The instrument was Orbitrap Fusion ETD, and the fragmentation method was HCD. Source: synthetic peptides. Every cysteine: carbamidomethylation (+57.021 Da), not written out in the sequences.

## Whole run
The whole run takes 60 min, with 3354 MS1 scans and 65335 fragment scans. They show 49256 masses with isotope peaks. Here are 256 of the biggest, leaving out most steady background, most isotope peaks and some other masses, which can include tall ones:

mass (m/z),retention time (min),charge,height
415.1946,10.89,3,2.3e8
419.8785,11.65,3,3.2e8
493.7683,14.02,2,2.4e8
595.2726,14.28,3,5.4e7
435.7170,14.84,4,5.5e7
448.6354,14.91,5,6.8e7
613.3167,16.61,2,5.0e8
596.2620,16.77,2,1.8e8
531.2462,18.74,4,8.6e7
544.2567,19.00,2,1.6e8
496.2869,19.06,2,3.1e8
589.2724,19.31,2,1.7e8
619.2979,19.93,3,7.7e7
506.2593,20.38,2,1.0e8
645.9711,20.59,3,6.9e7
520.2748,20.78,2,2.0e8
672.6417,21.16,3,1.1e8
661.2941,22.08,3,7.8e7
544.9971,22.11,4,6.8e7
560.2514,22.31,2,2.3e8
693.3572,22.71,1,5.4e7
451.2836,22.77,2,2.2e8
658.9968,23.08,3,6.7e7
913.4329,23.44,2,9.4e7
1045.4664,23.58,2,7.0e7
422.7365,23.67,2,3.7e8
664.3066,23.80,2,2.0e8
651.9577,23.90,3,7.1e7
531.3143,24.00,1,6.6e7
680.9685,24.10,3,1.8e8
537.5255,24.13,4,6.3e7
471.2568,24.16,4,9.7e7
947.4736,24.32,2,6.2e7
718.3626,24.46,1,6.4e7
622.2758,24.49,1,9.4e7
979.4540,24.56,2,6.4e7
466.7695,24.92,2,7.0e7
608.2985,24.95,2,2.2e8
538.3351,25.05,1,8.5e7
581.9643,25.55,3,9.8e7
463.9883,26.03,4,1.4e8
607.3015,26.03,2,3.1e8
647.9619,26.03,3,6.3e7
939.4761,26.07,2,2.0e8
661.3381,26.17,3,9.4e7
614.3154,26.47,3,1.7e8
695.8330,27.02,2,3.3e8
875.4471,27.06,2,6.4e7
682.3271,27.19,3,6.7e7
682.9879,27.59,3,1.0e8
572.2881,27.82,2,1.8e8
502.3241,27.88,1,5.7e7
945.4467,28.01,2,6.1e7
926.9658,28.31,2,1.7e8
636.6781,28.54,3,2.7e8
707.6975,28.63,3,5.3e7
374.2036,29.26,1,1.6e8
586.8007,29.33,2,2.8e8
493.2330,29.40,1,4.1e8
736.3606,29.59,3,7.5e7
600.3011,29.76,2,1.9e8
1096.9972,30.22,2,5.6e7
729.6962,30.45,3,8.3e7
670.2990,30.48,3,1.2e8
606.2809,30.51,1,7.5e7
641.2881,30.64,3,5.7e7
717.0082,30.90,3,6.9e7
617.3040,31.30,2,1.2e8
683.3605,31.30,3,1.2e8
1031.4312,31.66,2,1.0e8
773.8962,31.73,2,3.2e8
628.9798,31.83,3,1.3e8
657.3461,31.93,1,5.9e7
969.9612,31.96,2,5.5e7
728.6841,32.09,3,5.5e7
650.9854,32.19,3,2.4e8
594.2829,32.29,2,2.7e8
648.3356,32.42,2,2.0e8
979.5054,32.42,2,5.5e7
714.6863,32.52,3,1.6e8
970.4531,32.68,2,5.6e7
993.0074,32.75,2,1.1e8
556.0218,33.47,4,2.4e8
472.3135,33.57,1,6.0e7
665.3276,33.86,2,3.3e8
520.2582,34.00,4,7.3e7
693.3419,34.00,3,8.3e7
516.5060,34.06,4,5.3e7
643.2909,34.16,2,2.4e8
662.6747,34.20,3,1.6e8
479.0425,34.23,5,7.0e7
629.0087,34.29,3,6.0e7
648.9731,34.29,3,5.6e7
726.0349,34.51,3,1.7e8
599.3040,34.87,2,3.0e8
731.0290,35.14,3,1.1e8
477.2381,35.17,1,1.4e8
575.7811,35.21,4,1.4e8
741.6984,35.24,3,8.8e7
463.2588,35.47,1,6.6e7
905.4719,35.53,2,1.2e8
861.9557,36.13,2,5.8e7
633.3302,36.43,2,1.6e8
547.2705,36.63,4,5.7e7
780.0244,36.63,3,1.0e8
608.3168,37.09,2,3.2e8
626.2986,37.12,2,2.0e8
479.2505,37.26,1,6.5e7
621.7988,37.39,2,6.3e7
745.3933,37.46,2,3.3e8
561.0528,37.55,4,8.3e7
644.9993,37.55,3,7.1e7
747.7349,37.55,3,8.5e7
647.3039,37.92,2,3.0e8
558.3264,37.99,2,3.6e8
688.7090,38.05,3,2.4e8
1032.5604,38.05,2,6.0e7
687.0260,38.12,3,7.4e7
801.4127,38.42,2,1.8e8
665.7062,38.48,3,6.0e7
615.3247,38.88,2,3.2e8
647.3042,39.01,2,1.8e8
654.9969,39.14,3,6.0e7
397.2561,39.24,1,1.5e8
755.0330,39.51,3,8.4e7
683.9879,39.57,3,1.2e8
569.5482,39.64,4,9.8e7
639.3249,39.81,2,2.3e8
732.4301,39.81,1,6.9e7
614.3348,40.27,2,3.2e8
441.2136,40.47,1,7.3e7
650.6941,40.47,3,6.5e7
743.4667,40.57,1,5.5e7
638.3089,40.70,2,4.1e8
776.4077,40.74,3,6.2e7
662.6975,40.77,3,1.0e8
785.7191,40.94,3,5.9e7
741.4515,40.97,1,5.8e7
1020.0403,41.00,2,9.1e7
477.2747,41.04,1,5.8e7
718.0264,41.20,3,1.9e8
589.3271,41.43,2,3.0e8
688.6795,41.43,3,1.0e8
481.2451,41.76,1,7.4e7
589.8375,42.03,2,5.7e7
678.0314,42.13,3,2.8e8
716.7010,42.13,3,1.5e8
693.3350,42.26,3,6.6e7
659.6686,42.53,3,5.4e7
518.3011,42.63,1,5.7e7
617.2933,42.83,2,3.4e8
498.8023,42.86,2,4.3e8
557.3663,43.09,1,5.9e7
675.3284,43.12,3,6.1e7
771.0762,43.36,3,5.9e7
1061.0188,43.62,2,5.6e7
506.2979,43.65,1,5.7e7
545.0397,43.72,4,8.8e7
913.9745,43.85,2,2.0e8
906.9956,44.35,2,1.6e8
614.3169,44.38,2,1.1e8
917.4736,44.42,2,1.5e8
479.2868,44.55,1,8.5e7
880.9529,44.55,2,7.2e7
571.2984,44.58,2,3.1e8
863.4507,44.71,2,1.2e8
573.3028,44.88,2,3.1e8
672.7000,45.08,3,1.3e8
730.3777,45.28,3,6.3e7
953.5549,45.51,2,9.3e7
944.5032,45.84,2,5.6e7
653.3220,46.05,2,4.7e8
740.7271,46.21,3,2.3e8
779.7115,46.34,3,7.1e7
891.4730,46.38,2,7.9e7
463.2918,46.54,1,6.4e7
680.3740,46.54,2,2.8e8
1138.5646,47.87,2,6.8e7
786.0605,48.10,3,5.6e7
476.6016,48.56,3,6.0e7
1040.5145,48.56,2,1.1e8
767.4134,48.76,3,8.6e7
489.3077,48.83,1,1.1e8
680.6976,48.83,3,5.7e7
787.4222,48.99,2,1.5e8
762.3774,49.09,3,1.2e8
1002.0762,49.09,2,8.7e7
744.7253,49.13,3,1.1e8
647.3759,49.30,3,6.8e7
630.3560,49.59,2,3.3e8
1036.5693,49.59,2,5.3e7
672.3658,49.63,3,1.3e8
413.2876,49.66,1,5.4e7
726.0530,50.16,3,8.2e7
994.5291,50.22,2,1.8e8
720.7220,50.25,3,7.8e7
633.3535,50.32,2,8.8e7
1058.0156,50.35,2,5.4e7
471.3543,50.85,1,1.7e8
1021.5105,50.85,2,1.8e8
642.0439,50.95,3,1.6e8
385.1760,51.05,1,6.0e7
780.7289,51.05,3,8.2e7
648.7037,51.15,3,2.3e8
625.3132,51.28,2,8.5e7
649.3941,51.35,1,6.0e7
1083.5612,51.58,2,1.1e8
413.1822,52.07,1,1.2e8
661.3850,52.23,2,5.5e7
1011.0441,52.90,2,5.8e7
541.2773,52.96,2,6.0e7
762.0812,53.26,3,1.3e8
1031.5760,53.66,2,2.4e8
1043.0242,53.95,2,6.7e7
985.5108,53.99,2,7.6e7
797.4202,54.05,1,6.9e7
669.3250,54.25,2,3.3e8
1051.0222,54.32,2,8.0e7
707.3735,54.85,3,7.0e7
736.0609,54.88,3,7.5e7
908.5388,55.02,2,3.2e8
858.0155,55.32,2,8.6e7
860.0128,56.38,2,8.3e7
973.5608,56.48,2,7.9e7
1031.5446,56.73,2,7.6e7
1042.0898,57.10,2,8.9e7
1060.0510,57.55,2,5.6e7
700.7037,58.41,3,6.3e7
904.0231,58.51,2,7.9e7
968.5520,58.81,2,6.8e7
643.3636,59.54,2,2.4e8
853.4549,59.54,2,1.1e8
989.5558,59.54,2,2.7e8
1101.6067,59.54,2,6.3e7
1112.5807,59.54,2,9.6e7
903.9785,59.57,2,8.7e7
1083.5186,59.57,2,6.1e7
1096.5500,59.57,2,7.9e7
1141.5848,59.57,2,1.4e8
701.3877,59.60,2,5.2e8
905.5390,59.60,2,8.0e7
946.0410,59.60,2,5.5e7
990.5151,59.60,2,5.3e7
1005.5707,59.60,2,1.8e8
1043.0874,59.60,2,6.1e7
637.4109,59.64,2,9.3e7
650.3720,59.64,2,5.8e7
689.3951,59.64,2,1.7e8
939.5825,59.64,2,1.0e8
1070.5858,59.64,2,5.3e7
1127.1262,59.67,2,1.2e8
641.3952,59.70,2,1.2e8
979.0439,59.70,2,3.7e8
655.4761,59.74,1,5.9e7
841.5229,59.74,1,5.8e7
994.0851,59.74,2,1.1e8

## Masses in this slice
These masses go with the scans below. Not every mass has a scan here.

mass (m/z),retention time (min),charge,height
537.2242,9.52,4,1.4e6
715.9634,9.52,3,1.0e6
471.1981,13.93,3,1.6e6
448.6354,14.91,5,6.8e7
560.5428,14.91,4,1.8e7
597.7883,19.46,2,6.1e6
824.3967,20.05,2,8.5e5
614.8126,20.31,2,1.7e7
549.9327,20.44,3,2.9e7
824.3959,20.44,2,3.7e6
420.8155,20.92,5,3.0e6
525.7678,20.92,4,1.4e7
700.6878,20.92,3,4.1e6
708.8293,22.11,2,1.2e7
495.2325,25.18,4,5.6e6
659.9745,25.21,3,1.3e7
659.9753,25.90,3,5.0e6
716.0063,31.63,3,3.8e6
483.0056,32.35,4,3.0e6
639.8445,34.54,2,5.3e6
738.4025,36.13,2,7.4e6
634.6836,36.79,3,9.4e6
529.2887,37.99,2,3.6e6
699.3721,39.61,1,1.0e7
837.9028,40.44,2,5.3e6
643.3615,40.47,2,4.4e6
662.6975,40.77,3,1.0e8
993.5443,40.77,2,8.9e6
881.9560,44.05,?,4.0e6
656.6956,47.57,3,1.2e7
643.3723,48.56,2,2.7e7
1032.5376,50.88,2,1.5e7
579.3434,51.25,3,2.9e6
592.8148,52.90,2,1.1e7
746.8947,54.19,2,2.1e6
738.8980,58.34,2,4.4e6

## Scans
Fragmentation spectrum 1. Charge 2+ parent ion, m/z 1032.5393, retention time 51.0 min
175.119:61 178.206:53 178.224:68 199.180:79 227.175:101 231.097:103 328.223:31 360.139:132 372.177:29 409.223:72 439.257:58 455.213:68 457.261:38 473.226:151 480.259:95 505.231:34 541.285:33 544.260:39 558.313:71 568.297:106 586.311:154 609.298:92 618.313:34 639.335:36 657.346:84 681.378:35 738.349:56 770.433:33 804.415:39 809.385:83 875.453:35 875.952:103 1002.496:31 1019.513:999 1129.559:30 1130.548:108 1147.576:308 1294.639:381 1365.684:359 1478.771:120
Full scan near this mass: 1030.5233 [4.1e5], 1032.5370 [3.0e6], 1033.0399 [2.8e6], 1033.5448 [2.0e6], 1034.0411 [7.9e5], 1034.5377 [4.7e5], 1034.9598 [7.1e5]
Interpreted peaks: 175.119: y1 +R; 409.223: y3 +SF; 480.259: y4 +A; 609.298: y5 +E; 738.349: y6 +E; 809.385: y7 +A; 1019.513: y9 +PL; 1147.576: y10 +Q; 1294.639: y11 +F; 1365.684: y12 +A; 1478.771: y13 +I; 804.415: y14++ +E; 227.175: b2 +LL; 328.223: b3 +T; 457.261: b4 +E; 586.311: b5 +E; 770.433: b7 +IA; 1002.496: y9-NH3; 1129.559: y10-H2O; 1130.548: y10-NH3; 439.257: b4-H2O; 568.297: b5-H2O; 681.378: b6-H2O; 199.180: a2; 558.313: a5; 231.097: internal TE; 360.139: internal TEE; 372.177: internal EEI; 473.226: internal LTEE
Candidate: LLTEEIAFQPLAEEASFR
Probability: 99%
Other possibilities: none

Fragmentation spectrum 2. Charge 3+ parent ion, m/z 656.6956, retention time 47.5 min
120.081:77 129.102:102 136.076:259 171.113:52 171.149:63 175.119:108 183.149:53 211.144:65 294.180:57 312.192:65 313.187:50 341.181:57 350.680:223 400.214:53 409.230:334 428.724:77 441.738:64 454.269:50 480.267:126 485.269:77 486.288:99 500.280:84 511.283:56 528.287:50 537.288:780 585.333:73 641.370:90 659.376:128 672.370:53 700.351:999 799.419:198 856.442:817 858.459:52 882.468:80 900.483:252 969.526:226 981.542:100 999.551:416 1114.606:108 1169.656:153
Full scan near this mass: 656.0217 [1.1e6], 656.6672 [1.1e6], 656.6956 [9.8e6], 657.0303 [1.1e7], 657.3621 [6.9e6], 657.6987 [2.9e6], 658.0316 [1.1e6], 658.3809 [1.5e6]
Interpreted peaks: 175.119: y1 +R; 409.230: y3 +PH; 480.267: y4 +A; 537.288: y5 +G; 700.351: y6 +Y; 350.680: y6++; 799.419: y7 +V; 400.214: y7++; 856.442: y8 +G; 428.724: y8++; 969.526: y9 +I; 485.269: y9++; 211.144: b2 +LP; 312.192: b3 +T; 659.376: b6 +LSF; 900.483: b9 +PSG; 999.551: b10 +V; 1169.656: b12 +IG; 294.180: b3-H2O; 641.370: b6-H2O; 882.468: b9-H2O; 981.542: b10-H2O; 183.149: a2; 171.113: internal IG; 341.181: internal PSGV; 454.269: internal PSGVI; 511.283: internal PSGVIG; 120.081: imm(F); 136.076: imm(Y)
Candidate: LPTLSFPSGVIGVYGAPHR
Probability: 98%
Other possibilities: none

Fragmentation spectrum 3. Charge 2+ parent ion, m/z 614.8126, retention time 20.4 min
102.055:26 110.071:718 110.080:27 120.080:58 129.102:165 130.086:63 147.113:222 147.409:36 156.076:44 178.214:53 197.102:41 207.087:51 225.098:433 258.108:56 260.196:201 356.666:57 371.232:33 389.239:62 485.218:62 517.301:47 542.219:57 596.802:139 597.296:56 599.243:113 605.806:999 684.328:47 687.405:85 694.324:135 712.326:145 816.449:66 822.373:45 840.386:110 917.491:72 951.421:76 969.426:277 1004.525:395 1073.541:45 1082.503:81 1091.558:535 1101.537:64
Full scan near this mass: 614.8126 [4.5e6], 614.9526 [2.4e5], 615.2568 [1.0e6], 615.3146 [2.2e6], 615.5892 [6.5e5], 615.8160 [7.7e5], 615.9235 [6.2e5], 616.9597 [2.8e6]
Interpreted peaks: 147.113: y1 +K; 260.196: y2 +L; 389.239: y3 +E; 517.301: y4 +Q; 687.405: y6 +GL; 816.449: y7 +E; 917.491: y8 +T; 1004.525: y9 +S; 1091.558: y10 +S; 225.098: b2 +HS; 542.219: b5 +STE; 599.243: b6 +G; 712.326: b7 +L; 356.666: b7++; 840.386: b8 +Q; 969.426: b9 +E; 485.218: b9++; 1082.503: b10 +L; 129.102: y1-H2O; 130.086: y1-NH3; 371.232: y3-H2O; 1073.541: y10-H2O; 207.087: b2-H2O; 822.373: b8-H2O; 951.421: b9-H2O; 197.102: a2; 684.328: a7; 605.806: prec-H2O++; 258.108: internal QE; 102.055: imm(E); 110.071: imm(H)
Candidate: HSSTEGLQELK
Probability: 99%
Other possibilities: none

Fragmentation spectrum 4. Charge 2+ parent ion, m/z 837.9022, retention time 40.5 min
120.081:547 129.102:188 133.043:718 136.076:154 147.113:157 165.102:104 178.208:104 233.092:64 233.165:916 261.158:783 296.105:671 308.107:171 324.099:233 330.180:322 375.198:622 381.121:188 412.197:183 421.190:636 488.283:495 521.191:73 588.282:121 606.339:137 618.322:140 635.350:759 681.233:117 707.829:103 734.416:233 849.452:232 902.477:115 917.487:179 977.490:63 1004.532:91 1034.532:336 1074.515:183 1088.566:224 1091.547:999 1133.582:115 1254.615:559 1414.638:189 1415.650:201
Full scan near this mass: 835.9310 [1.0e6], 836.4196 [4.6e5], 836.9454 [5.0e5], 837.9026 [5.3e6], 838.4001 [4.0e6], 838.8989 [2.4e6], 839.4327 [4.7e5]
Interpreted peaks: 147.113: y1 +K; 375.198: y3 +NN; 488.283: y4 +L; 635.350: y5 +F; 734.416: y6 +V; 849.452: y7 +D; 977.490: y8 +Q; 1034.532: y9 +G; 1091.547: y10 +G; 1254.615: y11 +Y; 707.829: y12++ +C; 261.158: b2 +LF; 421.190: b3 +C; 1414.638: b12; 129.102: y1-H2O; 618.322: y5-NH3; 1074.515: y10-NH3; 233.165: a2; 296.105: internal CY-CO; 308.107: internal FC; 324.099: internal CY; 381.121: internal CYG; 120.081: imm(F); 133.043: imm(C(cam)); 136.076: imm(Y); 1415.650: b12 iso1
Candidate: LFCYGGQDVFLNNK
Probability: 99%
Other possibilities: none

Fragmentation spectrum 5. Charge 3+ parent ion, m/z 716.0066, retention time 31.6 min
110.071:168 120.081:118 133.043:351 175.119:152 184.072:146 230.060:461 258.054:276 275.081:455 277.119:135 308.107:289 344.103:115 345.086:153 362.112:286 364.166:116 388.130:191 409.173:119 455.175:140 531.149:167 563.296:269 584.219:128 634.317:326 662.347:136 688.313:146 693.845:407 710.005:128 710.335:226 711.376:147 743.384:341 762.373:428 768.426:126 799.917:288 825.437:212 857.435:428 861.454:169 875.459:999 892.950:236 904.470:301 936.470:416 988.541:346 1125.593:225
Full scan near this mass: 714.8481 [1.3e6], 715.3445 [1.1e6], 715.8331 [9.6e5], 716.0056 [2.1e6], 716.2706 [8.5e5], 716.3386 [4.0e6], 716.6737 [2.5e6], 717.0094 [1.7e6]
Interpreted peaks: 175.119: y1 +R; 634.317: y6; 762.373: y7 +Q; 875.459: y8 +L; 988.541: y9 +I; 1125.593: y10 +H; 693.845: y12++ +NM(ox); 743.384: y13++ +V; 799.917: y14++ +L; 857.435: y15++ +D; 892.950: y16++ +A; 936.470: y17++ +S; 275.081: b2 +CN; 362.112: b3 +S; 711.376: y13-CH4SO++; 825.437: y15-CH4SO++; 904.470: y17-CH4SO++; 258.054: b2-NH3; 344.103: b3-H2O; 345.086: b3-NH3; 531.149: b5-NH3; 133.043: a1; 710.005: prec-H2O+++; 710.335: prec-NH3+++; 110.071: imm(H)
Candidate: CNSADLVNM(ox)HILQASTAER
Probability: 99%
Other possibilities: none

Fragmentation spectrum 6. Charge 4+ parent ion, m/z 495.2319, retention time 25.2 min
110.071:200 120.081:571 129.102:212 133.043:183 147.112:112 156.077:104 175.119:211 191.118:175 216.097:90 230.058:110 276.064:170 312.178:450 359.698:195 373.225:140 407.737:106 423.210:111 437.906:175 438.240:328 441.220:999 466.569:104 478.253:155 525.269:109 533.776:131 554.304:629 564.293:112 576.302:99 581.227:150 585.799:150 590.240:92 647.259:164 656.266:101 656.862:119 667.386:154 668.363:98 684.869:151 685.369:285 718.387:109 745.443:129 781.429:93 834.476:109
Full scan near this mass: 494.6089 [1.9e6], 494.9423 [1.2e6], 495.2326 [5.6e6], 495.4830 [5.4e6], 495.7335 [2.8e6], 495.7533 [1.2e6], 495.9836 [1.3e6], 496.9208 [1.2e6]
Interpreted peaks: 175.119: y1 +R; 312.178: y2 +H; 441.220: y3 +E; 554.304: y4 +I; 667.386: y5 +L; 781.429: y6 +N; 478.253: y8++ +SS; 585.799: y10++ +SQ; 525.269: y14+++; 656.266: b12++; 423.210: y3-H2O; 533.776: y9-NH3++; 647.259: b12-H2O++; 216.097: internal SQ; 110.071: imm(H); 120.081: imm(F); 133.043: imm(C(cam))
Candidate: DECGKAFSQSSNLIEHR
Probability: 99%
Other possibilities: none

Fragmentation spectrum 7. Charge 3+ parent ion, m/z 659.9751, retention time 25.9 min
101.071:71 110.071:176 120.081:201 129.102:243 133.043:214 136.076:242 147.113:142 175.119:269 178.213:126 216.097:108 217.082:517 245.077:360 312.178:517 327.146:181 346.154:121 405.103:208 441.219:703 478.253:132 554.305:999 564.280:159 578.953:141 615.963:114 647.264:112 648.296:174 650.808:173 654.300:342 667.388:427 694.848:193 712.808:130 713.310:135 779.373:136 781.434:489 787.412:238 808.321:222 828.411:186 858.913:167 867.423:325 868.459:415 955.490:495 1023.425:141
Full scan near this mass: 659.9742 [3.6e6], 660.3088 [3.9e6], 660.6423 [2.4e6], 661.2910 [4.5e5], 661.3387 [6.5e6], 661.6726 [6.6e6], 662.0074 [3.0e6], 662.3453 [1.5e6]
The same neutral mass as scan 6, at another charge. Shared peaks include that scan's y1, y2, y3, y4, y5, y6 and y8++.
Interpreted peaks: 175.119: y1 +R; 312.178: y2 +H; 441.219: y3 +E; 554.305: y4 +I; 667.388: y5 +L; 781.434: y6 +N; 868.459: y7 +S; 955.490: y8 +S; 478.253: y8++; 694.848: y12++; 787.412: y14++ +GK; 867.423: y15++ +C; 245.077: b2 +DE; 405.103: b3 +C; 808.321: b7; 1023.425: b9 +SQ; 712.808: b13++; 650.808: y11-NH3++; 858.913: y15-NH3++; 647.264: b12-H2O++; 217.082: a2; 654.300: prec-NH3+++; 216.097: internal SQ; 346.154: internal CGK; 101.071: imm(Q); 110.071: imm(H); 120.081: imm(F); 133.043: imm(C(cam)); 713.310: b13++ iso1
Candidate: DECGKAFSQSSNLIEHR
Probability: 99%
Other possibilities: none

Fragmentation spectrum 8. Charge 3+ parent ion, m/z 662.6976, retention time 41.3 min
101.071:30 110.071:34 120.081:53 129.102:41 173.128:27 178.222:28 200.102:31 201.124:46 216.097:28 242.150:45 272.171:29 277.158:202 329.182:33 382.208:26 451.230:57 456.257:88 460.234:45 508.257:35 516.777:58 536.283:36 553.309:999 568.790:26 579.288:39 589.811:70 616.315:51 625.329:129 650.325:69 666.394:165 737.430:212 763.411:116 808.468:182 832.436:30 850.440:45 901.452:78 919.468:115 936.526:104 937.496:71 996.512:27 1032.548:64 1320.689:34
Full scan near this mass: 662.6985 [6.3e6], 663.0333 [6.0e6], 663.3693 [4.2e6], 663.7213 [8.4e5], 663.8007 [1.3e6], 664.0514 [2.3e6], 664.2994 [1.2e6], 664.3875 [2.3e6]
Interpreted peaks: 272.171: y2 +PR; 456.257: y4 +PS; 553.309: y5 +P; 277.158: y5++; 666.394: y6 +L; 737.430: y7 +A; 808.468: y8 +A; 936.526: y9 +Q; 579.288: b5; 650.325: b6 +A; 763.411: b7 +L; 382.208: b7++; 850.440: b8 +S; 589.811: b11++ +SLQ; 625.329: b12++ +A; 1320.689: b13 +A; 536.283: y5-NH3; 832.436: b8-H2O; 919.468: b9-H2O; 460.234: b9-H2O++; 1032.548: b10-H2O; 516.777: b10-H2O++; 173.128: internal LS-CO; 200.102: internal QA; 201.124: internal LS; 242.150: internal LQ; 329.182: internal SLQ; 101.071: imm(Q); 110.071: imm(H)
Candidate: EQHLAALSSLQAALPPSPR
Probability: 99%
Other possibilities: none

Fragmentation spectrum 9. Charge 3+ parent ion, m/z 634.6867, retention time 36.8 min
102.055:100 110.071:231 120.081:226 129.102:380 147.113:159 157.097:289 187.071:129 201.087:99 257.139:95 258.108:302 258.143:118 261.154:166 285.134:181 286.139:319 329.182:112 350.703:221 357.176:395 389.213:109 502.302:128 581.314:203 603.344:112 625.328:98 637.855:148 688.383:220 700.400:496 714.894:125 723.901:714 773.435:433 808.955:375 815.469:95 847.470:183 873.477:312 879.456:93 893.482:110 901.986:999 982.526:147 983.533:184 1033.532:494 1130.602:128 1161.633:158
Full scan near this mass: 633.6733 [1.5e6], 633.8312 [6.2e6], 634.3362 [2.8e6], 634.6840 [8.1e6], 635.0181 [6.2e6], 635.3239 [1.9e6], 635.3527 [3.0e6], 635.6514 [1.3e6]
Interpreted peaks: 147.113: y1 +K; 261.154: y2 +N; 389.213: y3 +Q; 502.302: y4 +L; 603.344: y5 +T; 700.400: y6 +P; 350.703: y6++; 847.470: y7 +F; 1033.532: y9 +GE; 1161.633: y10 +K; 581.314: y10++; 637.855: y11++ +L; 688.383: y12++ +T; 723.901: y13++ +A; 773.435: y14++ +V; 808.955: y15++ +A; 873.477: y16++ +E; 901.986: y17++ +G; 157.097: b2 +VG; 286.139: b3 +E; 357.176: b4 +A; 714.894: y13-H2O++; 893.482: y17-NH3++; 129.102: a2; 258.143: a3; 329.182: a4; 187.071: internal GE; 201.087: internal EA; 258.108: internal GEA; 102.055: imm(E); 120.081: imm(F)
Candidate: VGEAVATLKGEFPTLQNK
Probability: 90%
Other possibilities: none

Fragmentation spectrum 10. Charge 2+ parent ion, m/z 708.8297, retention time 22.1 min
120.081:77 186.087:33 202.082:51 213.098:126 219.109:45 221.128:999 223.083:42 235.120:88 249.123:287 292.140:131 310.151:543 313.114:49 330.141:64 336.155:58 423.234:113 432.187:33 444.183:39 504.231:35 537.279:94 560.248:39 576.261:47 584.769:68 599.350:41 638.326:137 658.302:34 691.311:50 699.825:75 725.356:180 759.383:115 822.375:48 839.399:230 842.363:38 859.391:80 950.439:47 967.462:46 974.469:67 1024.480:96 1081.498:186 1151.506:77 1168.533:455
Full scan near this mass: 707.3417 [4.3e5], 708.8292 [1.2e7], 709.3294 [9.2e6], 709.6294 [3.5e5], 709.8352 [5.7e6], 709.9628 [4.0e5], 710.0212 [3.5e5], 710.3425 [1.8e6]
Interpreted peaks: 213.098: y2 +HG; 310.151: y3 +P; 423.234: y4 +L; 537.279: y5 +N; 638.326: y6 +T; 725.356: y7 +S; 839.399: y8 +N; 967.462: y9 +Q; 1024.480: y10 +G; 1081.498: y11 +G; 1168.533: y12 +S; 584.769: y12++; 658.302: y13++ +F; 249.123: b2 +TF; 336.155: b3 +S; 292.140: y3-H2O; 822.375: y8-NH3; 950.439: y9-NH3; 504.231: y10-NH3++; 1151.506: y12-NH3; 576.261: y12-NH3++; 432.187: b5-H2O; 560.248: b6-H2O; 221.128: a2; 699.825: prec-H2O++; 186.087: internal GQ; 202.082: internal NS; 235.120: internal PH; 330.141: internal QNS; 120.081: imm(F)
Candidate: TFSGGQNSTNLPHG
Probability: 99%
Other possibilities: none

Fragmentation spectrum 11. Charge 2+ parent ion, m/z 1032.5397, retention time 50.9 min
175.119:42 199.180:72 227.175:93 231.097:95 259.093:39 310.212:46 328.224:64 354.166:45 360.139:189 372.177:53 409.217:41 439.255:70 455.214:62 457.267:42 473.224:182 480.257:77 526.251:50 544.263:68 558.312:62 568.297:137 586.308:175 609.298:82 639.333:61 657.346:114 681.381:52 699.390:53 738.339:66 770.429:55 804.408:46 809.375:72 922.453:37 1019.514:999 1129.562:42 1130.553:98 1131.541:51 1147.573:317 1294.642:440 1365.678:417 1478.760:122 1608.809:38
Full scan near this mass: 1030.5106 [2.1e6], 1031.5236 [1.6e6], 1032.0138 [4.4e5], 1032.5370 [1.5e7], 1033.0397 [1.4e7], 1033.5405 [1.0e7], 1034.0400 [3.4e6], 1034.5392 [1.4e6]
The same precursor as scan 1 and at about the same time. Recurring here: scan 1's y6, y7, y9, y10, y11, y12, y13 and y14++.
Interpreted peaks: 175.119: y1 +R; 409.217: y3 +SF; 480.257: y4 +A; 609.298: y5 +E; 738.339: y6 +E; 809.375: y7 +A; 922.453: y8 +L; 1019.514: y9 +P; 1147.573: y10 +Q; 1294.642: y11 +F; 1365.678: y12 +A; 1478.760: y13 +I; 804.408: y14++ +E; 227.175: b2 +LL; 328.224: b3 +T; 457.267: b4 +E; 586.308: b5 +E; 699.390: b6 +I; 770.429: b7 +A; 1129.562: y10-H2O; 1130.553: y10-NH3; 310.212: b3-H2O; 439.255: b4-H2O; 568.297: b5-H2O; 681.381: b6-H2O; 199.180: a2; 558.312: a5; 231.097: internal TE; 259.093: internal EE; 354.166: internal EEI-H2O; 360.139: internal TEE; 372.177: internal EEI; 473.224: internal LTEE; 1131.541: y10-NH3 iso1
Candidate: LLTEEIAFQPLAEEASFR
Probability: 99%
Other possibilities: none

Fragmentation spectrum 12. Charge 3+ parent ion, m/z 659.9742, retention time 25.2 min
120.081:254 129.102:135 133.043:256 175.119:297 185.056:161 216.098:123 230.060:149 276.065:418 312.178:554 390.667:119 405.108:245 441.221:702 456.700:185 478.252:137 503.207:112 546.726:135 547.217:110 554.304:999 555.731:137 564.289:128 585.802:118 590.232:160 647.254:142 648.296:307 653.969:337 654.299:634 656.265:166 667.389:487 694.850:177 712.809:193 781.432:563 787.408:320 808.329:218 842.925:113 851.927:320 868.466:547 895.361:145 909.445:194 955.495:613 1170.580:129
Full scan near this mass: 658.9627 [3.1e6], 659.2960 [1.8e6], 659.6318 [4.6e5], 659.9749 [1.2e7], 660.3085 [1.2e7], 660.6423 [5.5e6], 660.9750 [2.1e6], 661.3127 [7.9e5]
Same neutral mass as scan 6, at another charge and at about the same time. Recurring here: scan 6's y1, y2, y3, y4, y5, y6, y8++ and y10++.
Interpreted peaks: 175.119: y1 +R; 312.178: y2 +H; 441.221: y3 +E; 554.304: y4 +I; 667.389: y5 +L; 781.432: y6 +N; 868.466: y7 +S; 955.495: y8 +S; 478.252: y8++; 1170.580: y10 +SQ; 585.802: y10++; 694.850: y12++ +AF; 787.408: y14++ +GK; 405.108: b3 +DEC; 808.329: b7; 895.361: b8 +S; 555.731: b10++ +QS; 656.265: b12++ +SN; 712.809: b13++ +L; 503.207: b9-H2O++; 546.726: b10-H2O++; 547.217: b10-NH3++; 653.969: prec-H2O+++; 654.299: prec-NH3+++; 216.098: internal SQ; 120.081: imm(F); 133.043: imm(C(cam))
Candidate: DECGKAFSQSSNLIEHR
Probability: 95%
Other possibilities: none

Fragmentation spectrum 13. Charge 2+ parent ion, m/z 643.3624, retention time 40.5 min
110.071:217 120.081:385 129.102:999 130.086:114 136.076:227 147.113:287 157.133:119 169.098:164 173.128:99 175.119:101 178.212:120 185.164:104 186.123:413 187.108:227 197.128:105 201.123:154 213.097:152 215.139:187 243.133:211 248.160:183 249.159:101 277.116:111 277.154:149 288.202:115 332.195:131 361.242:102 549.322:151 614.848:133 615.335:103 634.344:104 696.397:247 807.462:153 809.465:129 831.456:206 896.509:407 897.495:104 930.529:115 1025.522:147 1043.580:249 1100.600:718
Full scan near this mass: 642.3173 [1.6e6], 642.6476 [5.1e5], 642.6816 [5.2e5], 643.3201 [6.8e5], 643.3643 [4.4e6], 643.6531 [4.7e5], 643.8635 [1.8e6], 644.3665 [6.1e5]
Interpreted peaks: 147.113: y1 +K; 248.160: y2 +T; 361.242: y3 +L; 549.322: y5 +ST; 696.397: y6 +F; 809.465: y7 +I; 896.509: y8 +S; 1043.580: y9 +F; 1100.600: y10 +G; 614.848: y11++ +K; 186.123: b2 +GK; 129.102: y1-H2O; 130.086: y1-NH3; 169.098: b2-NH3; 634.344: prec-H2O++; 173.128: internal SI-CO; 197.128: internal TL-H2O; 201.123: internal SI; 215.139: internal TL; 120.081: imm(F)
Candidate: GKGFSIFSTLTK
Probability: 90%
Other possibilities: GKGFSTFSILTK [10%]
More than one peptide fits the precursor and some of the fragments.

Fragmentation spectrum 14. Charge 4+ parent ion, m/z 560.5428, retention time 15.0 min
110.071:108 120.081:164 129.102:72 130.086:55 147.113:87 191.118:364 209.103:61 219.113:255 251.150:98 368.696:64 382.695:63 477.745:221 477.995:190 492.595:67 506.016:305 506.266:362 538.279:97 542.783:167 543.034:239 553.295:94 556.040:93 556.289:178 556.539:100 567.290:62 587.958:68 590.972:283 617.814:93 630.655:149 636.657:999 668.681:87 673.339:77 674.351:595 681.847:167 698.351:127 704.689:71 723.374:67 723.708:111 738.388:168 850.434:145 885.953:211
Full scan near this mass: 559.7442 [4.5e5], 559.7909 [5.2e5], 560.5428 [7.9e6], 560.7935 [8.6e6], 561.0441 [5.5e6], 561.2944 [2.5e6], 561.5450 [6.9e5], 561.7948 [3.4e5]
Interpreted peaks: 147.113: y1 +K; 553.295: y9++; 617.814: y10++ +E; 681.847: y11++ +Q; 738.388: y12++ +L; 492.595: y12+++; 538.279: y13+++ +H; 850.434: y14++ +S; 567.290: y14+++; 885.953: y15++ +A; 590.972: y15+++; 636.657: y16+++ +H; 477.745: y16++++; 674.351: y17+++ +I; 506.016: y17++++; 723.374: y18+++ +F; 542.783: y18++++; 219.113: b2 +AF; 382.695: b7++; 698.351: b18+++; 129.102: y1-H2O; 130.086: y1-NH3; 209.103: y4-NH3++; 673.339: y11-NH3++; 191.118: a2; 556.040: prec-H2O++++; 556.289: prec-NH3++++; 251.150: internal IH; 110.071: imm(H); 120.081: imm(F); 477.995: y16++++ iso1; 506.266: y17++++ iso1; 543.034: y18++++ iso1; 556.539: prec-NH3++++ iso1; 723.708: y18+++ iso1
Candidate: AFIHASHLQEHQRIHTGEK
Probability: 99%
Other possibilities: none

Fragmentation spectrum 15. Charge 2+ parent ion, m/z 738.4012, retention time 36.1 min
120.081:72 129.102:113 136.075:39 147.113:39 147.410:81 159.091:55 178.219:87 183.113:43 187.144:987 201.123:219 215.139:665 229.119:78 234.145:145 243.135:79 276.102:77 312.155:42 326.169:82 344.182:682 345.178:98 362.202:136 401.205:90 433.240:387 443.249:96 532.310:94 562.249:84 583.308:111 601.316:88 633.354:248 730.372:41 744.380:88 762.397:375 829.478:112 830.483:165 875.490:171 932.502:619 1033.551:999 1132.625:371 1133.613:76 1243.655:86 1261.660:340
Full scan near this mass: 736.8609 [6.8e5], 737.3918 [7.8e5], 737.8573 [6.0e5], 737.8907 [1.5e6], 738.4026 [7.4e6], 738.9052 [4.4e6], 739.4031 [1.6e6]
Interpreted peaks: 147.113: y1 +K; 234.145: y2 +S; 362.202: y3 +Q; 433.240: y4 +A; 532.310: y5 +V; 633.354: y6 +T; 762.397: y7 +E; 875.490: y8 +L; 932.502: y9 +G; 1033.551: y10 +T; 1132.625: y11 +V; 1261.660: y12 +E; 215.139: b2 +TL; 344.182: b3 +E; 443.249: b4 +V; 601.316: b6 +TG; 129.102: y1-H2O; 345.178: y3-NH3; 744.380: y7-H2O; 1243.655: y12-H2O; 326.169: b3-H2O; 583.308: b6-H2O; 187.144: a2; 183.113: internal VT-H2O; 201.123: internal VT; 229.119: internal EV; 243.135: internal LE; 401.205: internal TGLE; 1133.613: y11 iso1
Candidate: TLEVTGLETVAQSK
Probability: 99%
Other possibilities: none

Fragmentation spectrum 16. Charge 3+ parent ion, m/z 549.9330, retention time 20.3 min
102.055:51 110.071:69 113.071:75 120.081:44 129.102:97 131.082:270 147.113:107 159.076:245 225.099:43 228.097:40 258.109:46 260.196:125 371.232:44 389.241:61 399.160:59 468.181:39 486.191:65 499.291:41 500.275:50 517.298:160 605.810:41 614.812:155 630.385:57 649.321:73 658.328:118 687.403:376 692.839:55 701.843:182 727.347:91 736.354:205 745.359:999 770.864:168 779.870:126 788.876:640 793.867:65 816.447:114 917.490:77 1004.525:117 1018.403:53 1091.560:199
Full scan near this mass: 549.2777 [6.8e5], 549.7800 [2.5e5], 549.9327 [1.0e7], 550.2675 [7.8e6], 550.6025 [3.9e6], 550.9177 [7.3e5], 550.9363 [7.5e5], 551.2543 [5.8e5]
Compared with scan 3, this peptide measures about 419.17 Da heavier. Recurring here: that scan's y2, y3, y4, y6, y7, y8, y9 and y10. Shifted by that mass: scan 3's b6 to 1018.403 (b11 here).
Interpreted peaks: 147.113: y1 +K; 260.196: y2 +L; 389.241: y3 +E; 517.298: y4 +Q; 630.385: y5 +L; 687.403: y6 +G; 816.447: y7 +E; 917.490: y8 +T; 1004.525: y9 +S; 1091.560: y10 +S; 614.812: y11++ +H; 658.328: y12++ +S; 701.843: y13++ +S; 745.359: y14++ +S; 788.876: y15++ +S; 159.076: b2 +AS; 1018.403: b11; 129.102: y1-H2O; 371.232: y3-H2O; 499.291: y4-H2O; 500.275: y4-NH3; 605.810: y11-H2O++; 649.321: y12-H2O++; 692.839: y13-H2O++; 736.354: y14-H2O++; 779.870: y15-H2O++; 228.097: b3-H2O; 131.082: a2; 225.099: internal SH; 258.109: internal QE; 399.160: internal SSSH; 102.055: imm(E); 110.071: imm(H)
Candidate: ASSSSHSSTEGLQELK
Probability: 99%
Other possibilities: none

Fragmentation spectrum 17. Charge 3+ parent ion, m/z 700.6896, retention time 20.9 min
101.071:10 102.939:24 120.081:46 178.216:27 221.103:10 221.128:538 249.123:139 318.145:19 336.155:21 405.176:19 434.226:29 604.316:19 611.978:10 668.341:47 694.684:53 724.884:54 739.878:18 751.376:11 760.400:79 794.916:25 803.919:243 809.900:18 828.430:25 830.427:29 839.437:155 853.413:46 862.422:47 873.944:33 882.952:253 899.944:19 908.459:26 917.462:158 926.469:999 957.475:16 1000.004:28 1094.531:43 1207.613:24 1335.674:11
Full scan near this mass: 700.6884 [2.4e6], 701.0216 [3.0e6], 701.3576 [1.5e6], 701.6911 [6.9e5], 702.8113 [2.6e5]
Interpreted peaks: 434.226: y4; 828.430: y7 +RTH; 957.475: y8 +E; 1094.531: y9 +H; 1207.613: y10 +I; 604.316: y10++; 1335.674: y11 +Q; 668.341: y11++; 724.884: y12++ +L; 760.400: y13++ +A; 803.919: y14++ +S; 839.437: y15++ +A; 882.952: y16++ +S; 926.469: y17++ +S; 1000.004: y18++ +F; 249.123: b2 +TF; 336.155: b3 +S; 794.916: y14-H2O++; 830.427: y15-H2O++; 873.944: y16-H2O++; 917.462: y17-H2O++; 318.145: b3-H2O; 405.176: b4-H2O; 221.128: a2; 694.684: prec-H2O+++; 101.071: imm(Q); 120.081: imm(F)
Candidate: TFSSASALQIHERTHTGEK
Probability: 99%
Other possibilities: none

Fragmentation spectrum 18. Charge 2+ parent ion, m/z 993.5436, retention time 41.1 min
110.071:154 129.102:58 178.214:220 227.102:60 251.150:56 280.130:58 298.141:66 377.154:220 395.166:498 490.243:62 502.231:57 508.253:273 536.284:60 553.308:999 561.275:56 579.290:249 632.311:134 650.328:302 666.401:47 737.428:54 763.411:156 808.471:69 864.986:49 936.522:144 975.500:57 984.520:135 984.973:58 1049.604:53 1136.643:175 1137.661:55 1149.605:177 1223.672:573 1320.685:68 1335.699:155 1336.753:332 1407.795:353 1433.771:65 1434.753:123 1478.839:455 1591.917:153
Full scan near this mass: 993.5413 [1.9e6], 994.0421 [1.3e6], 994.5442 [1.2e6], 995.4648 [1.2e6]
Same neutral mass as scan 8, in a different charge state and at about the same time. Recurring here: scan 8's b6, b7, b13, y5, y6, y7, y8 and y9.
Interpreted peaks: 553.308: y5; 666.401: y6 +L; 737.428: y7 +A; 808.471: y8 +A; 936.522: y9 +Q; 1049.604: y10 +L; 1136.643: y11 +S; 1223.672: y12 +S; 1336.753: y13 +L; 1407.795: y14 +A; 1478.839: y15 +A; 1591.917: y16 +L; 864.986: y17++ +H; 395.166: b3 +EQH; 508.253: b4 +L; 579.290: b5 +A; 650.328: b6 +A; 763.411: b7 +L; 1320.685: b13; 1433.771: b14 +L; 536.284: y5-NH3; 377.154: b3-H2O; 490.243: b4-H2O; 561.275: b5-H2O; 632.311: b6-H2O; 984.520: prec-H2O++; 251.150: internal HL; 110.071: imm(H); 1137.661: y11 iso1
Candidate: EQHLAALSSLQAALPPSPR
Probability: 99%
Other possibilities: none

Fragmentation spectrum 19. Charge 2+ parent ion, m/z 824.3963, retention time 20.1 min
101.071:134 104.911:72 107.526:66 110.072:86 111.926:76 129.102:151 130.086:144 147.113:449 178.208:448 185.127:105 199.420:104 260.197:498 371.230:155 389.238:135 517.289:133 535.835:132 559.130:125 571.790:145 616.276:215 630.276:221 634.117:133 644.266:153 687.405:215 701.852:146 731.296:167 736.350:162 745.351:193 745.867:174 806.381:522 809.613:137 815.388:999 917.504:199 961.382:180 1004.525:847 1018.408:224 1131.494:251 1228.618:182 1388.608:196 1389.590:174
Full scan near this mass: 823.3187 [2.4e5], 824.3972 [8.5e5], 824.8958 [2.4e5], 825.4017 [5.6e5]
The same neutral mass as scan 16, in a different charge state and at about the same time. The peaks in common include scan 16's y2, y3, y4, y6, y8, y9, y13++ and y14++.
Interpreted peaks: 147.113: y1 +K; 260.197: y2 +L; 389.238: y3 +E; 517.289: y4 +Q; 687.405: y6 +GL; 917.504: y8 +TE; 1004.525: y9 +S; 1228.618: y11 +HS; 701.852: y13++ +SS; 745.351: y14++ +S; 644.266: b7; 731.296: b8 +S; 961.382: b10 +TE; 1018.408: b11 +G; 1131.494: b12 +L; 630.276: b13++ +Q; 1388.608: b14 +E; 129.102: y1-H2O; 130.086: y1-NH3; 371.230: y3-H2O; 736.350: y14-H2O++; 616.276: a7; 815.388: prec-H2O++; 101.071: imm(Q); 110.072: imm(H); 1389.590: b14 iso1
Candidate: ASSSSHSSTEGLQELK
Probability: 99%
Other possibilities: none

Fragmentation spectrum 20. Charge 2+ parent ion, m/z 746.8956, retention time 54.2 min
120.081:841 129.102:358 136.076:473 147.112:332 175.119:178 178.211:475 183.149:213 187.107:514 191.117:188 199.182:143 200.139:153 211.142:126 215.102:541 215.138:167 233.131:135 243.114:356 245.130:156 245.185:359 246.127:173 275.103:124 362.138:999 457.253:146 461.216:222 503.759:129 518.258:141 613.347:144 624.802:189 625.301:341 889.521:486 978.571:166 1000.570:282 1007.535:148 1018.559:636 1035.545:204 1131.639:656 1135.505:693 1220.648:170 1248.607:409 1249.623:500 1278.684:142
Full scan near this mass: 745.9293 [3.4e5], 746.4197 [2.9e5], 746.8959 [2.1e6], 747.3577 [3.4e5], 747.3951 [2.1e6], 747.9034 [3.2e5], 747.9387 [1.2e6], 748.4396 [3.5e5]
Interpreted peaks: 245.185: y2 +LL; 889.521: y7; 1018.559: y8 +E; 1131.639: y9 +L; 1278.684: y10 +M(ox); 215.102: b2 +DV; 362.138: b3 +M(ox); 1135.505: b9; 1248.607: b10 +L; 624.802: b10++; 1000.570: y8-H2O; 187.107: a2; 120.081: imm(F); 1249.623: b10 iso1
Candidate: DVM(ox)LENFRNLLL
Probability: 99%
Other possibilities: none

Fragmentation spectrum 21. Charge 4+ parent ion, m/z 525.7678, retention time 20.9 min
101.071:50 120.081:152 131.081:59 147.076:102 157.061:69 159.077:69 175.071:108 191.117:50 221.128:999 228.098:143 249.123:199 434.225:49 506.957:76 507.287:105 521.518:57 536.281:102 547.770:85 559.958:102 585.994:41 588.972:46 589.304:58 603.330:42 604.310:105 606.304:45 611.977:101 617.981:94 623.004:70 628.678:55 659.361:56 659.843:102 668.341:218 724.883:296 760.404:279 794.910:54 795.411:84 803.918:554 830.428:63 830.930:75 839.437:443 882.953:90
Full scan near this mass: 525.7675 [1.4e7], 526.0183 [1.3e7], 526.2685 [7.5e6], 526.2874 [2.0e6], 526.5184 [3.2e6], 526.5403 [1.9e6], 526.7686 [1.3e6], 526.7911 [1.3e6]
The same neutral mass as scan 17, at another charge and at about the same time. The peaks in common include scan 17's y4, y10++, y11++, y12++, y13++, y14++, y15++ and y16++.
Interpreted peaks: 434.225: y4; 547.770: y9++; 604.310: y10++ +I; 668.341: y11++ +Q; 724.883: y12++ +L; 760.404: y13++ +A; 803.918: y14++ +S; 536.281: y14+++; 839.437: y15++ +A; 559.958: y15+++; 882.953: y16++ +S; 588.972: y16+++; 617.981: y17+++ +S; 249.123: b2 +TF; 794.910: y14-H2O++; 795.411: y14-NH3++; 830.428: y15-H2O++; 830.930: y15-NH3++; 221.128: a2; 131.081: internal SA-CO; 147.076: internal SS-CO; 157.061: internal SS-H2O; 159.077: internal SA; 175.071: internal SS; 101.071: imm(Q); 120.081: imm(F); 589.304: y16+++ iso1
Candidate: TFSSASALQIHERTHTGEK
Probability: 99%
Other possibilities: none

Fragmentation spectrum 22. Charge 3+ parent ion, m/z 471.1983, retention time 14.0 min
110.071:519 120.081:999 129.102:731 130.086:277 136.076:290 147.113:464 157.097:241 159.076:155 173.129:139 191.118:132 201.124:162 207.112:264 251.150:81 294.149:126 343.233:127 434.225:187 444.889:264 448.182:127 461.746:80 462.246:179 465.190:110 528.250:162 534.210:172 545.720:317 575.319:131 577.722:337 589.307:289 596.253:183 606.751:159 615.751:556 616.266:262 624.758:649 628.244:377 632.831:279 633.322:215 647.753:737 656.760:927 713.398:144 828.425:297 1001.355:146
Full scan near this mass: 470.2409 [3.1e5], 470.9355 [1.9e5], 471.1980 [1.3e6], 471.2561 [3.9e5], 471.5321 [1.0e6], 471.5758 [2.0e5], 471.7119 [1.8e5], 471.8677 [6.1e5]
Interpreted peaks: 147.113: y1 +K; 294.149: y2 +M(ox); 528.250: y4 +SF; 448.182: y7++ +HDD; 534.210: y9++ +GD; 577.722: y10++ +S; 628.244: y11++ +T; 656.760: y12++ +G; 157.097: b2 +VG; 130.086: y1-NH3; 545.720: y10-CH4SO++; 596.253: y11-CH4SO++; 624.758: y12-CH4SO++; 647.753: y12-H2O++; 129.102: a2; 465.190: prec-H2O+++; 159.076: internal GT; 110.071: imm(H); 120.081: imm(F)
Candidate: VGTSGDHDDSFM(ox)K
Probability: 99%
Other possibilities: none

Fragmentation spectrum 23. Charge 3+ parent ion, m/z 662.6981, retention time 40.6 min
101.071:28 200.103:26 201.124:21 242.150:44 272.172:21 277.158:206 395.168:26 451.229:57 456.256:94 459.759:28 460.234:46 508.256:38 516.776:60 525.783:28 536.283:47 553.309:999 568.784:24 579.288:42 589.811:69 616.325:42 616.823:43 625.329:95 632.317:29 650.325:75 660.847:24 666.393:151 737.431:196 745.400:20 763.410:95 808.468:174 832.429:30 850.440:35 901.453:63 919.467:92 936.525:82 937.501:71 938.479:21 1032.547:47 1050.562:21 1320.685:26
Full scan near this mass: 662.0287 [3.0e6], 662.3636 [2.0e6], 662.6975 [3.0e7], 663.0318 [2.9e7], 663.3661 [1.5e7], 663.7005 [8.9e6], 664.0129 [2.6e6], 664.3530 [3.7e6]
Same neutral mass as scan 18, in a different charge state and at about the same time. Recurring here: scan 18's b6, b7, b13, y5, y6, y7, y8 and y9.
Interpreted peaks: 272.172: y2 +PR; 456.256: y4 +PS; 553.309: y5 +P; 277.158: y5++; 666.393: y6 +L; 737.431: y7 +A; 808.468: y8 +A; 936.525: y9 +Q; 395.168: b3 +EQH; 508.256: b4 +L; 579.288: b5 +A; 650.325: b6 +A; 763.410: b7 +L; 850.440: b8 +S; 1050.562: b10 +SL; 525.783: b10++; 589.811: b11++ +Q; 625.329: b12++ +A; 1320.685: b13 +A; 660.847: b13++; 536.283: y5-NH3; 459.759: y9-H2O++; 632.317: b6-H2O; 745.400: b7-H2O; 832.429: b8-H2O; 919.467: b9-H2O; 460.234: b9-H2O++; 1032.547: b10-H2O; 516.776: b10-H2O++; 616.325: b12-H2O++; 200.103: internal QA; 201.124: internal LS; 242.150: internal LQ; 101.071: imm(Q); 616.823: b12-H2O++ iso1
Candidate: EQHLAALSSLQAALPPSPR
Probability: 99%
Other possibilities: none

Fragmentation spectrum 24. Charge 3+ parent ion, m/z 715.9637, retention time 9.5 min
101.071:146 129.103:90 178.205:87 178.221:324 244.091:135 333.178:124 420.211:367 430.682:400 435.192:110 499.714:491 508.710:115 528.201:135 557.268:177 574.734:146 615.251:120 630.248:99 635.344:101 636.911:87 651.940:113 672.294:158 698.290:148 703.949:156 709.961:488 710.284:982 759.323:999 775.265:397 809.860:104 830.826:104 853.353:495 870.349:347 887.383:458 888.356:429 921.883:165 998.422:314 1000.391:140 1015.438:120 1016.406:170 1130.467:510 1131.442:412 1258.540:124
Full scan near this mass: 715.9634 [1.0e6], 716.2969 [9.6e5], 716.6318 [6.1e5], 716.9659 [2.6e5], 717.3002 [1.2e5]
Interpreted peaks: 333.178: y3 +GEK; 420.211: y4 +S; 557.268: y5 +H; 672.294: y6 +D; 759.323: y7 +S; 887.383: y8 +Q; 1015.438: y9 +Q; 1130.467: y10 +D; 1258.540: y11 +Q; 809.860: y14++ +SCL; 853.353: y15++ +S; 921.883: y16++ +H; 528.201: b5; 615.251: b6 +S; 775.265: b7 +C; 888.356: b8 +L; 1016.406: b9 +Q; 508.710: b9++; 1131.442: b10 +D; 630.248: b11++ +Q; 1000.391: b18++; 129.103: y1-H2O; 435.192: y8-H2O++; 870.349: b8-H2O; 998.422: b9-H2O; 499.714: b9-H2O++; 709.961: prec-H2O+++; 710.284: prec-NH3+++; 244.091: internal QD; 101.071: imm(Q)
Candidate: SSEHSSCLQDQQSDHSGEK
Probability: 99%
Other possibilities: none

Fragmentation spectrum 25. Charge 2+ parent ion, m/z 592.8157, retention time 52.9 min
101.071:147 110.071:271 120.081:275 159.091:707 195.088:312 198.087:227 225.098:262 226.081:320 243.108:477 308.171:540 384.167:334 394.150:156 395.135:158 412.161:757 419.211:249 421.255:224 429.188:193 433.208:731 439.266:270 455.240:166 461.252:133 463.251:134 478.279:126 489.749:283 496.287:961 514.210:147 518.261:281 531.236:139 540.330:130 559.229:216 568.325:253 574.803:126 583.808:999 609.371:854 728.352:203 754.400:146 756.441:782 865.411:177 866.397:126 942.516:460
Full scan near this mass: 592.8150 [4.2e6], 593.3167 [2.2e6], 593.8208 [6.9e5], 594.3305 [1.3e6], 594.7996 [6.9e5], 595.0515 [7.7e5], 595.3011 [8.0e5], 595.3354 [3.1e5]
Interpreted peaks: 439.266: y4; 496.287: y5 +G; 609.371: y6 +L; 756.441: y7 +F; 942.516: y8 +W; 243.108: b2 +QN; 429.188: b3 +W; 421.255: y4-H2O; 225.098: b2-H2O; 226.081: b2-NH3; 412.161: b3-NH3; 559.229: b4-NH3; 728.352: b6-H2O; 865.411: b7-H2O; 866.397: b7-NH3; 433.208: b7-H2O++; 489.749: b8-H2O++; 518.261: b9-H2O++; 101.071: a1; 583.808: prec-H2O++; 195.088: internal GH; 308.171: internal LGH; 455.240: internal FLGH; 110.071: imm(H); 120.081: imm(F); 159.091: imm(W)
Candidate: QNWFLGHLGL
Probability: 99%
Other possibilities: none

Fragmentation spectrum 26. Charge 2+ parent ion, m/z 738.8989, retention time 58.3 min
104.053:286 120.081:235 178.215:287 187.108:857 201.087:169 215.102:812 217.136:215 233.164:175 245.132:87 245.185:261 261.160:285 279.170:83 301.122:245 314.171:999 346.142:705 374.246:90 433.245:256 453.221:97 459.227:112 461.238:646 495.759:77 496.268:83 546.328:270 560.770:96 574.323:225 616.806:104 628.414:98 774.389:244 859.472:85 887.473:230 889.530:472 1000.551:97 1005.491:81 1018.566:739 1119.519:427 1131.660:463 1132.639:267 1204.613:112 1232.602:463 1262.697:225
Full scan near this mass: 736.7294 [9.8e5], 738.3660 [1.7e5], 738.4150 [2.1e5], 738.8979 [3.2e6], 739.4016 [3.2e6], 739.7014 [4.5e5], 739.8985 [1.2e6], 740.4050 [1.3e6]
Compared with scan 20, this peptide measures about 15.99 Da lighter. Shared peaks include scan 20's b2, y2, y7, y8 and y9. Shifted by that mass, divided by the ion's charge: that scan's b3 to 346.142, b9 to 1119.519, b10 to 1232.602, b10++ to 616.806, y10 to 1262.697.
Interpreted peaks: 245.185: y2 +LL; 628.414: y5 +RNL; 889.530: y7 +NF; 1018.566: y8 +E; 1131.660: y9 +L; 1262.697: y10 +M; 215.102: b2 +DV; 346.142: b3 +M; 459.227: b4 +L; 1005.491: b8; 1119.519: b9 +N; 1232.602: b10 +L; 616.806: b10++; 1000.551: y8-H2O; 187.108: a2; 1204.613: a10; 217.136: internal ML-CO; 245.132: internal ML; 104.053: imm(M); 120.081: imm(F)
Candidate: DVMLENFRNLLL
Probability: 99%
Other possibilities: none

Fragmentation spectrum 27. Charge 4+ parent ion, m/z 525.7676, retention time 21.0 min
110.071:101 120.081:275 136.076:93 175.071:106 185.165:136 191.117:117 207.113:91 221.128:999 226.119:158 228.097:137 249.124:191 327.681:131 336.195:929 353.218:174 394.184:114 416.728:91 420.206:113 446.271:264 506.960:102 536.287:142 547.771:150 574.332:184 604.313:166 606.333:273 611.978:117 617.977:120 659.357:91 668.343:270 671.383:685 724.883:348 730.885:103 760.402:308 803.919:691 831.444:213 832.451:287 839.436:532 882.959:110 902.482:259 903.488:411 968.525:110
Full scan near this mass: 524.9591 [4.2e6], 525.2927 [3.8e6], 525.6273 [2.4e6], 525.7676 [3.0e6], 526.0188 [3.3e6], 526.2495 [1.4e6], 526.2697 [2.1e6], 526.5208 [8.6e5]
The same precursor as scan 21 and at about the same time. Shared peaks include scan 21's y11++, y12++, y13++, y14++, y14+++, y15++, y16++ and y17+++.
Interpreted peaks: 547.771: y9++; 604.313: y10++ +I; 668.343: y11++ +Q; 724.883: y12++ +L; 760.402: y13++ +A; 803.919: y14++ +S; 536.287: y14+++; 839.436: y15++ +A; 882.959: y16++ +S; 617.977: y17+++ +S; 249.124: b2 +TF; 221.128: a2; 175.071: internal SS; 110.071: imm(H); 120.081: imm(F)
Candidate: TFSSASALQIHERTHTGEK
Probability: 99%
Other possibilities: none

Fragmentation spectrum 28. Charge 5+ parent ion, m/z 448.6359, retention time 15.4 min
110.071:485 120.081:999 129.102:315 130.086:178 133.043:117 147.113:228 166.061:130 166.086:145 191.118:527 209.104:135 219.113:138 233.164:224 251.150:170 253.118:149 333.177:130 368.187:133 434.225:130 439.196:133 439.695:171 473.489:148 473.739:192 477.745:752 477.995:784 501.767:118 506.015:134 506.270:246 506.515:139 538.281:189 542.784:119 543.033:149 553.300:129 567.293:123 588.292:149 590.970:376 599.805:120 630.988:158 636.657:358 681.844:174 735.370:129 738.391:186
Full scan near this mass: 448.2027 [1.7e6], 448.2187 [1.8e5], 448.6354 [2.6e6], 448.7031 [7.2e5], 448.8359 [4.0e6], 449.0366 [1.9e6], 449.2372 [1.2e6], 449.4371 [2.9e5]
Same neutral mass as scan 14, at another charge and at about the same time. The peaks in common include that scan's y1, y9++, y11++, y12++, y13+++, y14+++, y15+++ and y16+++.
Interpreted peaks: 147.113: y1 +K; 333.177: y3 +GE; 434.225: y4 +T; 553.300: y9++; 681.844: y11++ +QE; 738.391: y12++ +L; 538.281: y13+++ +H; 567.293: y14+++ +S; 590.970: y15+++ +A; 636.657: y16+++ +H; 219.113: b2 +AF; 129.102: y1-H2O; 130.086: y1-NH3; 209.104: y4-NH3++; 191.118: a2; 251.150: internal IH; 110.071: imm(H); 120.081: imm(F)
Candidate: AFIHASHLQEHQRIHTGEK
Probability: 99%
Other possibilities: none

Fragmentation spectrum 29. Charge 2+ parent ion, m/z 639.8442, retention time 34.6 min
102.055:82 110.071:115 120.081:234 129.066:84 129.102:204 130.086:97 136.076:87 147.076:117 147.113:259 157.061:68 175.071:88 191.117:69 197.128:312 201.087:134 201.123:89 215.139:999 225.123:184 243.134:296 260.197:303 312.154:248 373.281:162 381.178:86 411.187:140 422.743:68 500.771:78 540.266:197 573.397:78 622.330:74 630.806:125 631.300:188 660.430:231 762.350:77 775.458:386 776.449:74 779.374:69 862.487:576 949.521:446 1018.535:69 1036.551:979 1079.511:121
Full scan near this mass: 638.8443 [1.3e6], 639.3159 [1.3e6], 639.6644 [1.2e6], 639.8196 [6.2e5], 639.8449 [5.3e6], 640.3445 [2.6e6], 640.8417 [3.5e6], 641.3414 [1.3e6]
Interpreted peaks: 147.113: y1 +K; 260.197: y2 +L; 373.281: y3 +L; 573.397: y5 +SL; 660.430: y6 +S; 775.458: y7 +D; 862.487: y8 +S; 949.521: y9 +S; 1036.551: y10 +S; 243.134: b2 +EL; 129.102: y1-H2O; 130.086: y1-NH3; 422.743: y8-H2O++; 1018.535: y10-H2O; 225.123: b2-H2O; 312.154: b3-H2O; 102.055: a1; 215.139: a2; 147.076: internal SS-CO; 157.061: internal SS-H2O; 175.071: internal SS; 201.123: internal LS; 776.449: y7 iso1
Candidate: ELSSSDSSLLLK
Probability: 99%
Other possibilities: none

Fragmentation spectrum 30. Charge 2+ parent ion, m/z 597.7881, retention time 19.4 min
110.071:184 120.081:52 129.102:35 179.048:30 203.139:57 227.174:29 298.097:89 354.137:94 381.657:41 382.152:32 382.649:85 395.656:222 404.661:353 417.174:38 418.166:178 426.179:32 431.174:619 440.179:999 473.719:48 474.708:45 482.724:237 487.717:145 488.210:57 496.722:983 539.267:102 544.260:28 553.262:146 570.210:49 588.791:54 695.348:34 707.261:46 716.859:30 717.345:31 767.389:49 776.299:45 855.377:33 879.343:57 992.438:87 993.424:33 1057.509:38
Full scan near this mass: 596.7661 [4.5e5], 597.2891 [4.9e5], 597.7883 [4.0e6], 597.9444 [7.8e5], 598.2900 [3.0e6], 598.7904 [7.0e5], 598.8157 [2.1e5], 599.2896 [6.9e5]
Interpreted peaks: 203.139: y2 +IA; 1057.509: y10; 298.097: b2 +HC; 570.210: b5 +SAN; 707.261: b6 +H; 354.137: b6++; 404.661: b7++ +T; 440.179: b8++ +A; 992.438: b9 +L; 496.722: b9++; 553.262: b10++ +I; 395.656: b7-H2O++; 431.174: b8-H2O++; 487.717: b9-H2O++; 488.210: b9-NH3++; 544.260: b10-H2O++; 227.174: internal LI; 110.071: imm(H)
Candidate: HCSANHTALIA
Probability: 99%
Other possibilities: none

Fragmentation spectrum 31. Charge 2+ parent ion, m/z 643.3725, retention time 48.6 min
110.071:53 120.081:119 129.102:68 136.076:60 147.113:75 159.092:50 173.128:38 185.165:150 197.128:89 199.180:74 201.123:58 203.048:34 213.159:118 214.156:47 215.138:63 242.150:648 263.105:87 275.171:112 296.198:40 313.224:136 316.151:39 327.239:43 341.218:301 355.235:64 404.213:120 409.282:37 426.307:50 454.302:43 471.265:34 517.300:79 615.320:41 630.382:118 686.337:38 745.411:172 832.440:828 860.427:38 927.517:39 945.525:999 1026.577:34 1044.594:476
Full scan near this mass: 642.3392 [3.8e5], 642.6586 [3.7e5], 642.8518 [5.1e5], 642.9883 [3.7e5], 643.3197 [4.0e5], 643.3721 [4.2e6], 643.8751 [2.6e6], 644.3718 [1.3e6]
Interpreted peaks: 147.113: y1 +K; 275.171: y3 +GA; 404.213: y4 +E; 517.300: y5 +L; 630.382: y6 +L; 745.411: y7 +D; 832.440: y8 +S; 945.525: y9 +L; 1044.594: y10 +V; 242.150: b2 +IQ; 341.218: b3 +V; 454.302: b4 +L; 129.102: y1-H2O; 201.123: y2-NH3; 927.517: y9-H2O; 1026.577: y10-H2O; 214.156: a2; 313.224: a3; 426.307: a4; 185.165: internal VL-CO; 213.159: internal VL; 316.151: internal LSD
Candidate: IQVLSDLLEGAK
Probability: 99%
Other possibilities: none

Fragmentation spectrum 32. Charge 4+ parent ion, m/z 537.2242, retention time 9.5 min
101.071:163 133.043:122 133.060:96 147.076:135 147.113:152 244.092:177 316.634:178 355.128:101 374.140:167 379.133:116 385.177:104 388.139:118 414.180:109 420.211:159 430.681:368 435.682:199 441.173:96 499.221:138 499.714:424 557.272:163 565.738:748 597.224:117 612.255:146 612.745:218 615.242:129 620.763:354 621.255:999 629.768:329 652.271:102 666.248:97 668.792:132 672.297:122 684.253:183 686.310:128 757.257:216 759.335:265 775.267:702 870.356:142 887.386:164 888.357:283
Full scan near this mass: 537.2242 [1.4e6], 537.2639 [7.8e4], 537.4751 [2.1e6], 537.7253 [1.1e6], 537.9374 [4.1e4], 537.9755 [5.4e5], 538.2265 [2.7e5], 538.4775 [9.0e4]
The same neutral mass as scan 24, at another charge and at about the same time. Shared peaks include scan 24's b6, b7, b8, y4, y5, y6, y7 and y8.
Interpreted peaks: 147.113: y1 +K; 420.211: y4 +SGE; 557.272: y5 +H; 672.297: y6 +D; 759.335: y7 +S; 887.386: y8 +Q; 565.738: y10++ +DQ; 629.768: y11++ +Q; 686.310: y12++ +L; 441.173: b4; 615.242: b6 +SS; 775.267: b7 +C; 388.139: b7++; 888.357: b8 +L; 499.221: y9-H2O++; 620.763: y11-H2O++; 597.224: b6-H2O; 757.257: b7-H2O; 379.133: b7-H2O++; 870.356: b8-H2O; 435.682: b8-H2O++; 499.714: b9-H2O++; 621.255: b11-H2O++; 147.076: a2; 244.092: internal QD; 101.071: imm(Q); 133.043: imm(C(cam))
Candidate: SSEHSSCLQDQQSDHSGEK
Probability: 99%
Other possibilities: none

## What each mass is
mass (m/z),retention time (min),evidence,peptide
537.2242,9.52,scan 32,SSEHSSCLQDQQSDHSGEK
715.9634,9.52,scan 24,SSEHSSCLQDQQSDHSGEK
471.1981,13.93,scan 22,VGTSGDHDDSFM(ox)K
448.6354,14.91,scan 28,AFIHASHLQEHQRIHTGEK
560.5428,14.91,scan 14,AFIHASHLQEHQRIHTGEK
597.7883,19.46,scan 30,HCSANHTALIA
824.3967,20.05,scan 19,ASSSSHSSTEGLQELK
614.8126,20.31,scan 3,HSSTEGLQELK
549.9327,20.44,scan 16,ASSSSHSSTEGLQELK
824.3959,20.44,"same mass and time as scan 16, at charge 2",ASSSSHSSTEGLQELK
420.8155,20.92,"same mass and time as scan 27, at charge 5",TFSSASALQIHERTHTGEK
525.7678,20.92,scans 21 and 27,TFSSASALQIHERTHTGEK
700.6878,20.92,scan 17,TFSSASALQIHERTHTGEK
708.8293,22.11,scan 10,TFSGGQNSTNLPHG
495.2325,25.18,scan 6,DECGKAFSQSSNLIEHR
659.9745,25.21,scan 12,DECGKAFSQSSNLIEHR
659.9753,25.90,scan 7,DECGKAFSQSSNLIEHR
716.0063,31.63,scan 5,CNSADLVNM(ox)HILQASTAER
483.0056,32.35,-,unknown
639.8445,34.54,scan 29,ELSSSDSSLLLK
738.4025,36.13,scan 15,TLEVTGLETVAQSK
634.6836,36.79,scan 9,VGEAVATLKGEFPTLQNK
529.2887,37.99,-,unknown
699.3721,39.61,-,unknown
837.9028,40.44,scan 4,LFCYGGQDVFLNNK
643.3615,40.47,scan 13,GKGFSIFSTLTK
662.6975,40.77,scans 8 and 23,EQHLAALSSLQAALPPSPR
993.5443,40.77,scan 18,EQHLAALSSLQAALPPSPR
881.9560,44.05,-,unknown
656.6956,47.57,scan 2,LPTLSFPSGVIGVYGAPHR
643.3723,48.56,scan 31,IQVLSDLLEGAK
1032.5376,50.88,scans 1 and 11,LLTEEIAFQPLAEEASFR
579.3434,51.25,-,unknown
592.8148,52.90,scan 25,QNWFLGHLGL
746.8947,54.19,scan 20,DVM(ox)LENFRNLLL
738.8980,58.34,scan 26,DVMLENFRNLLL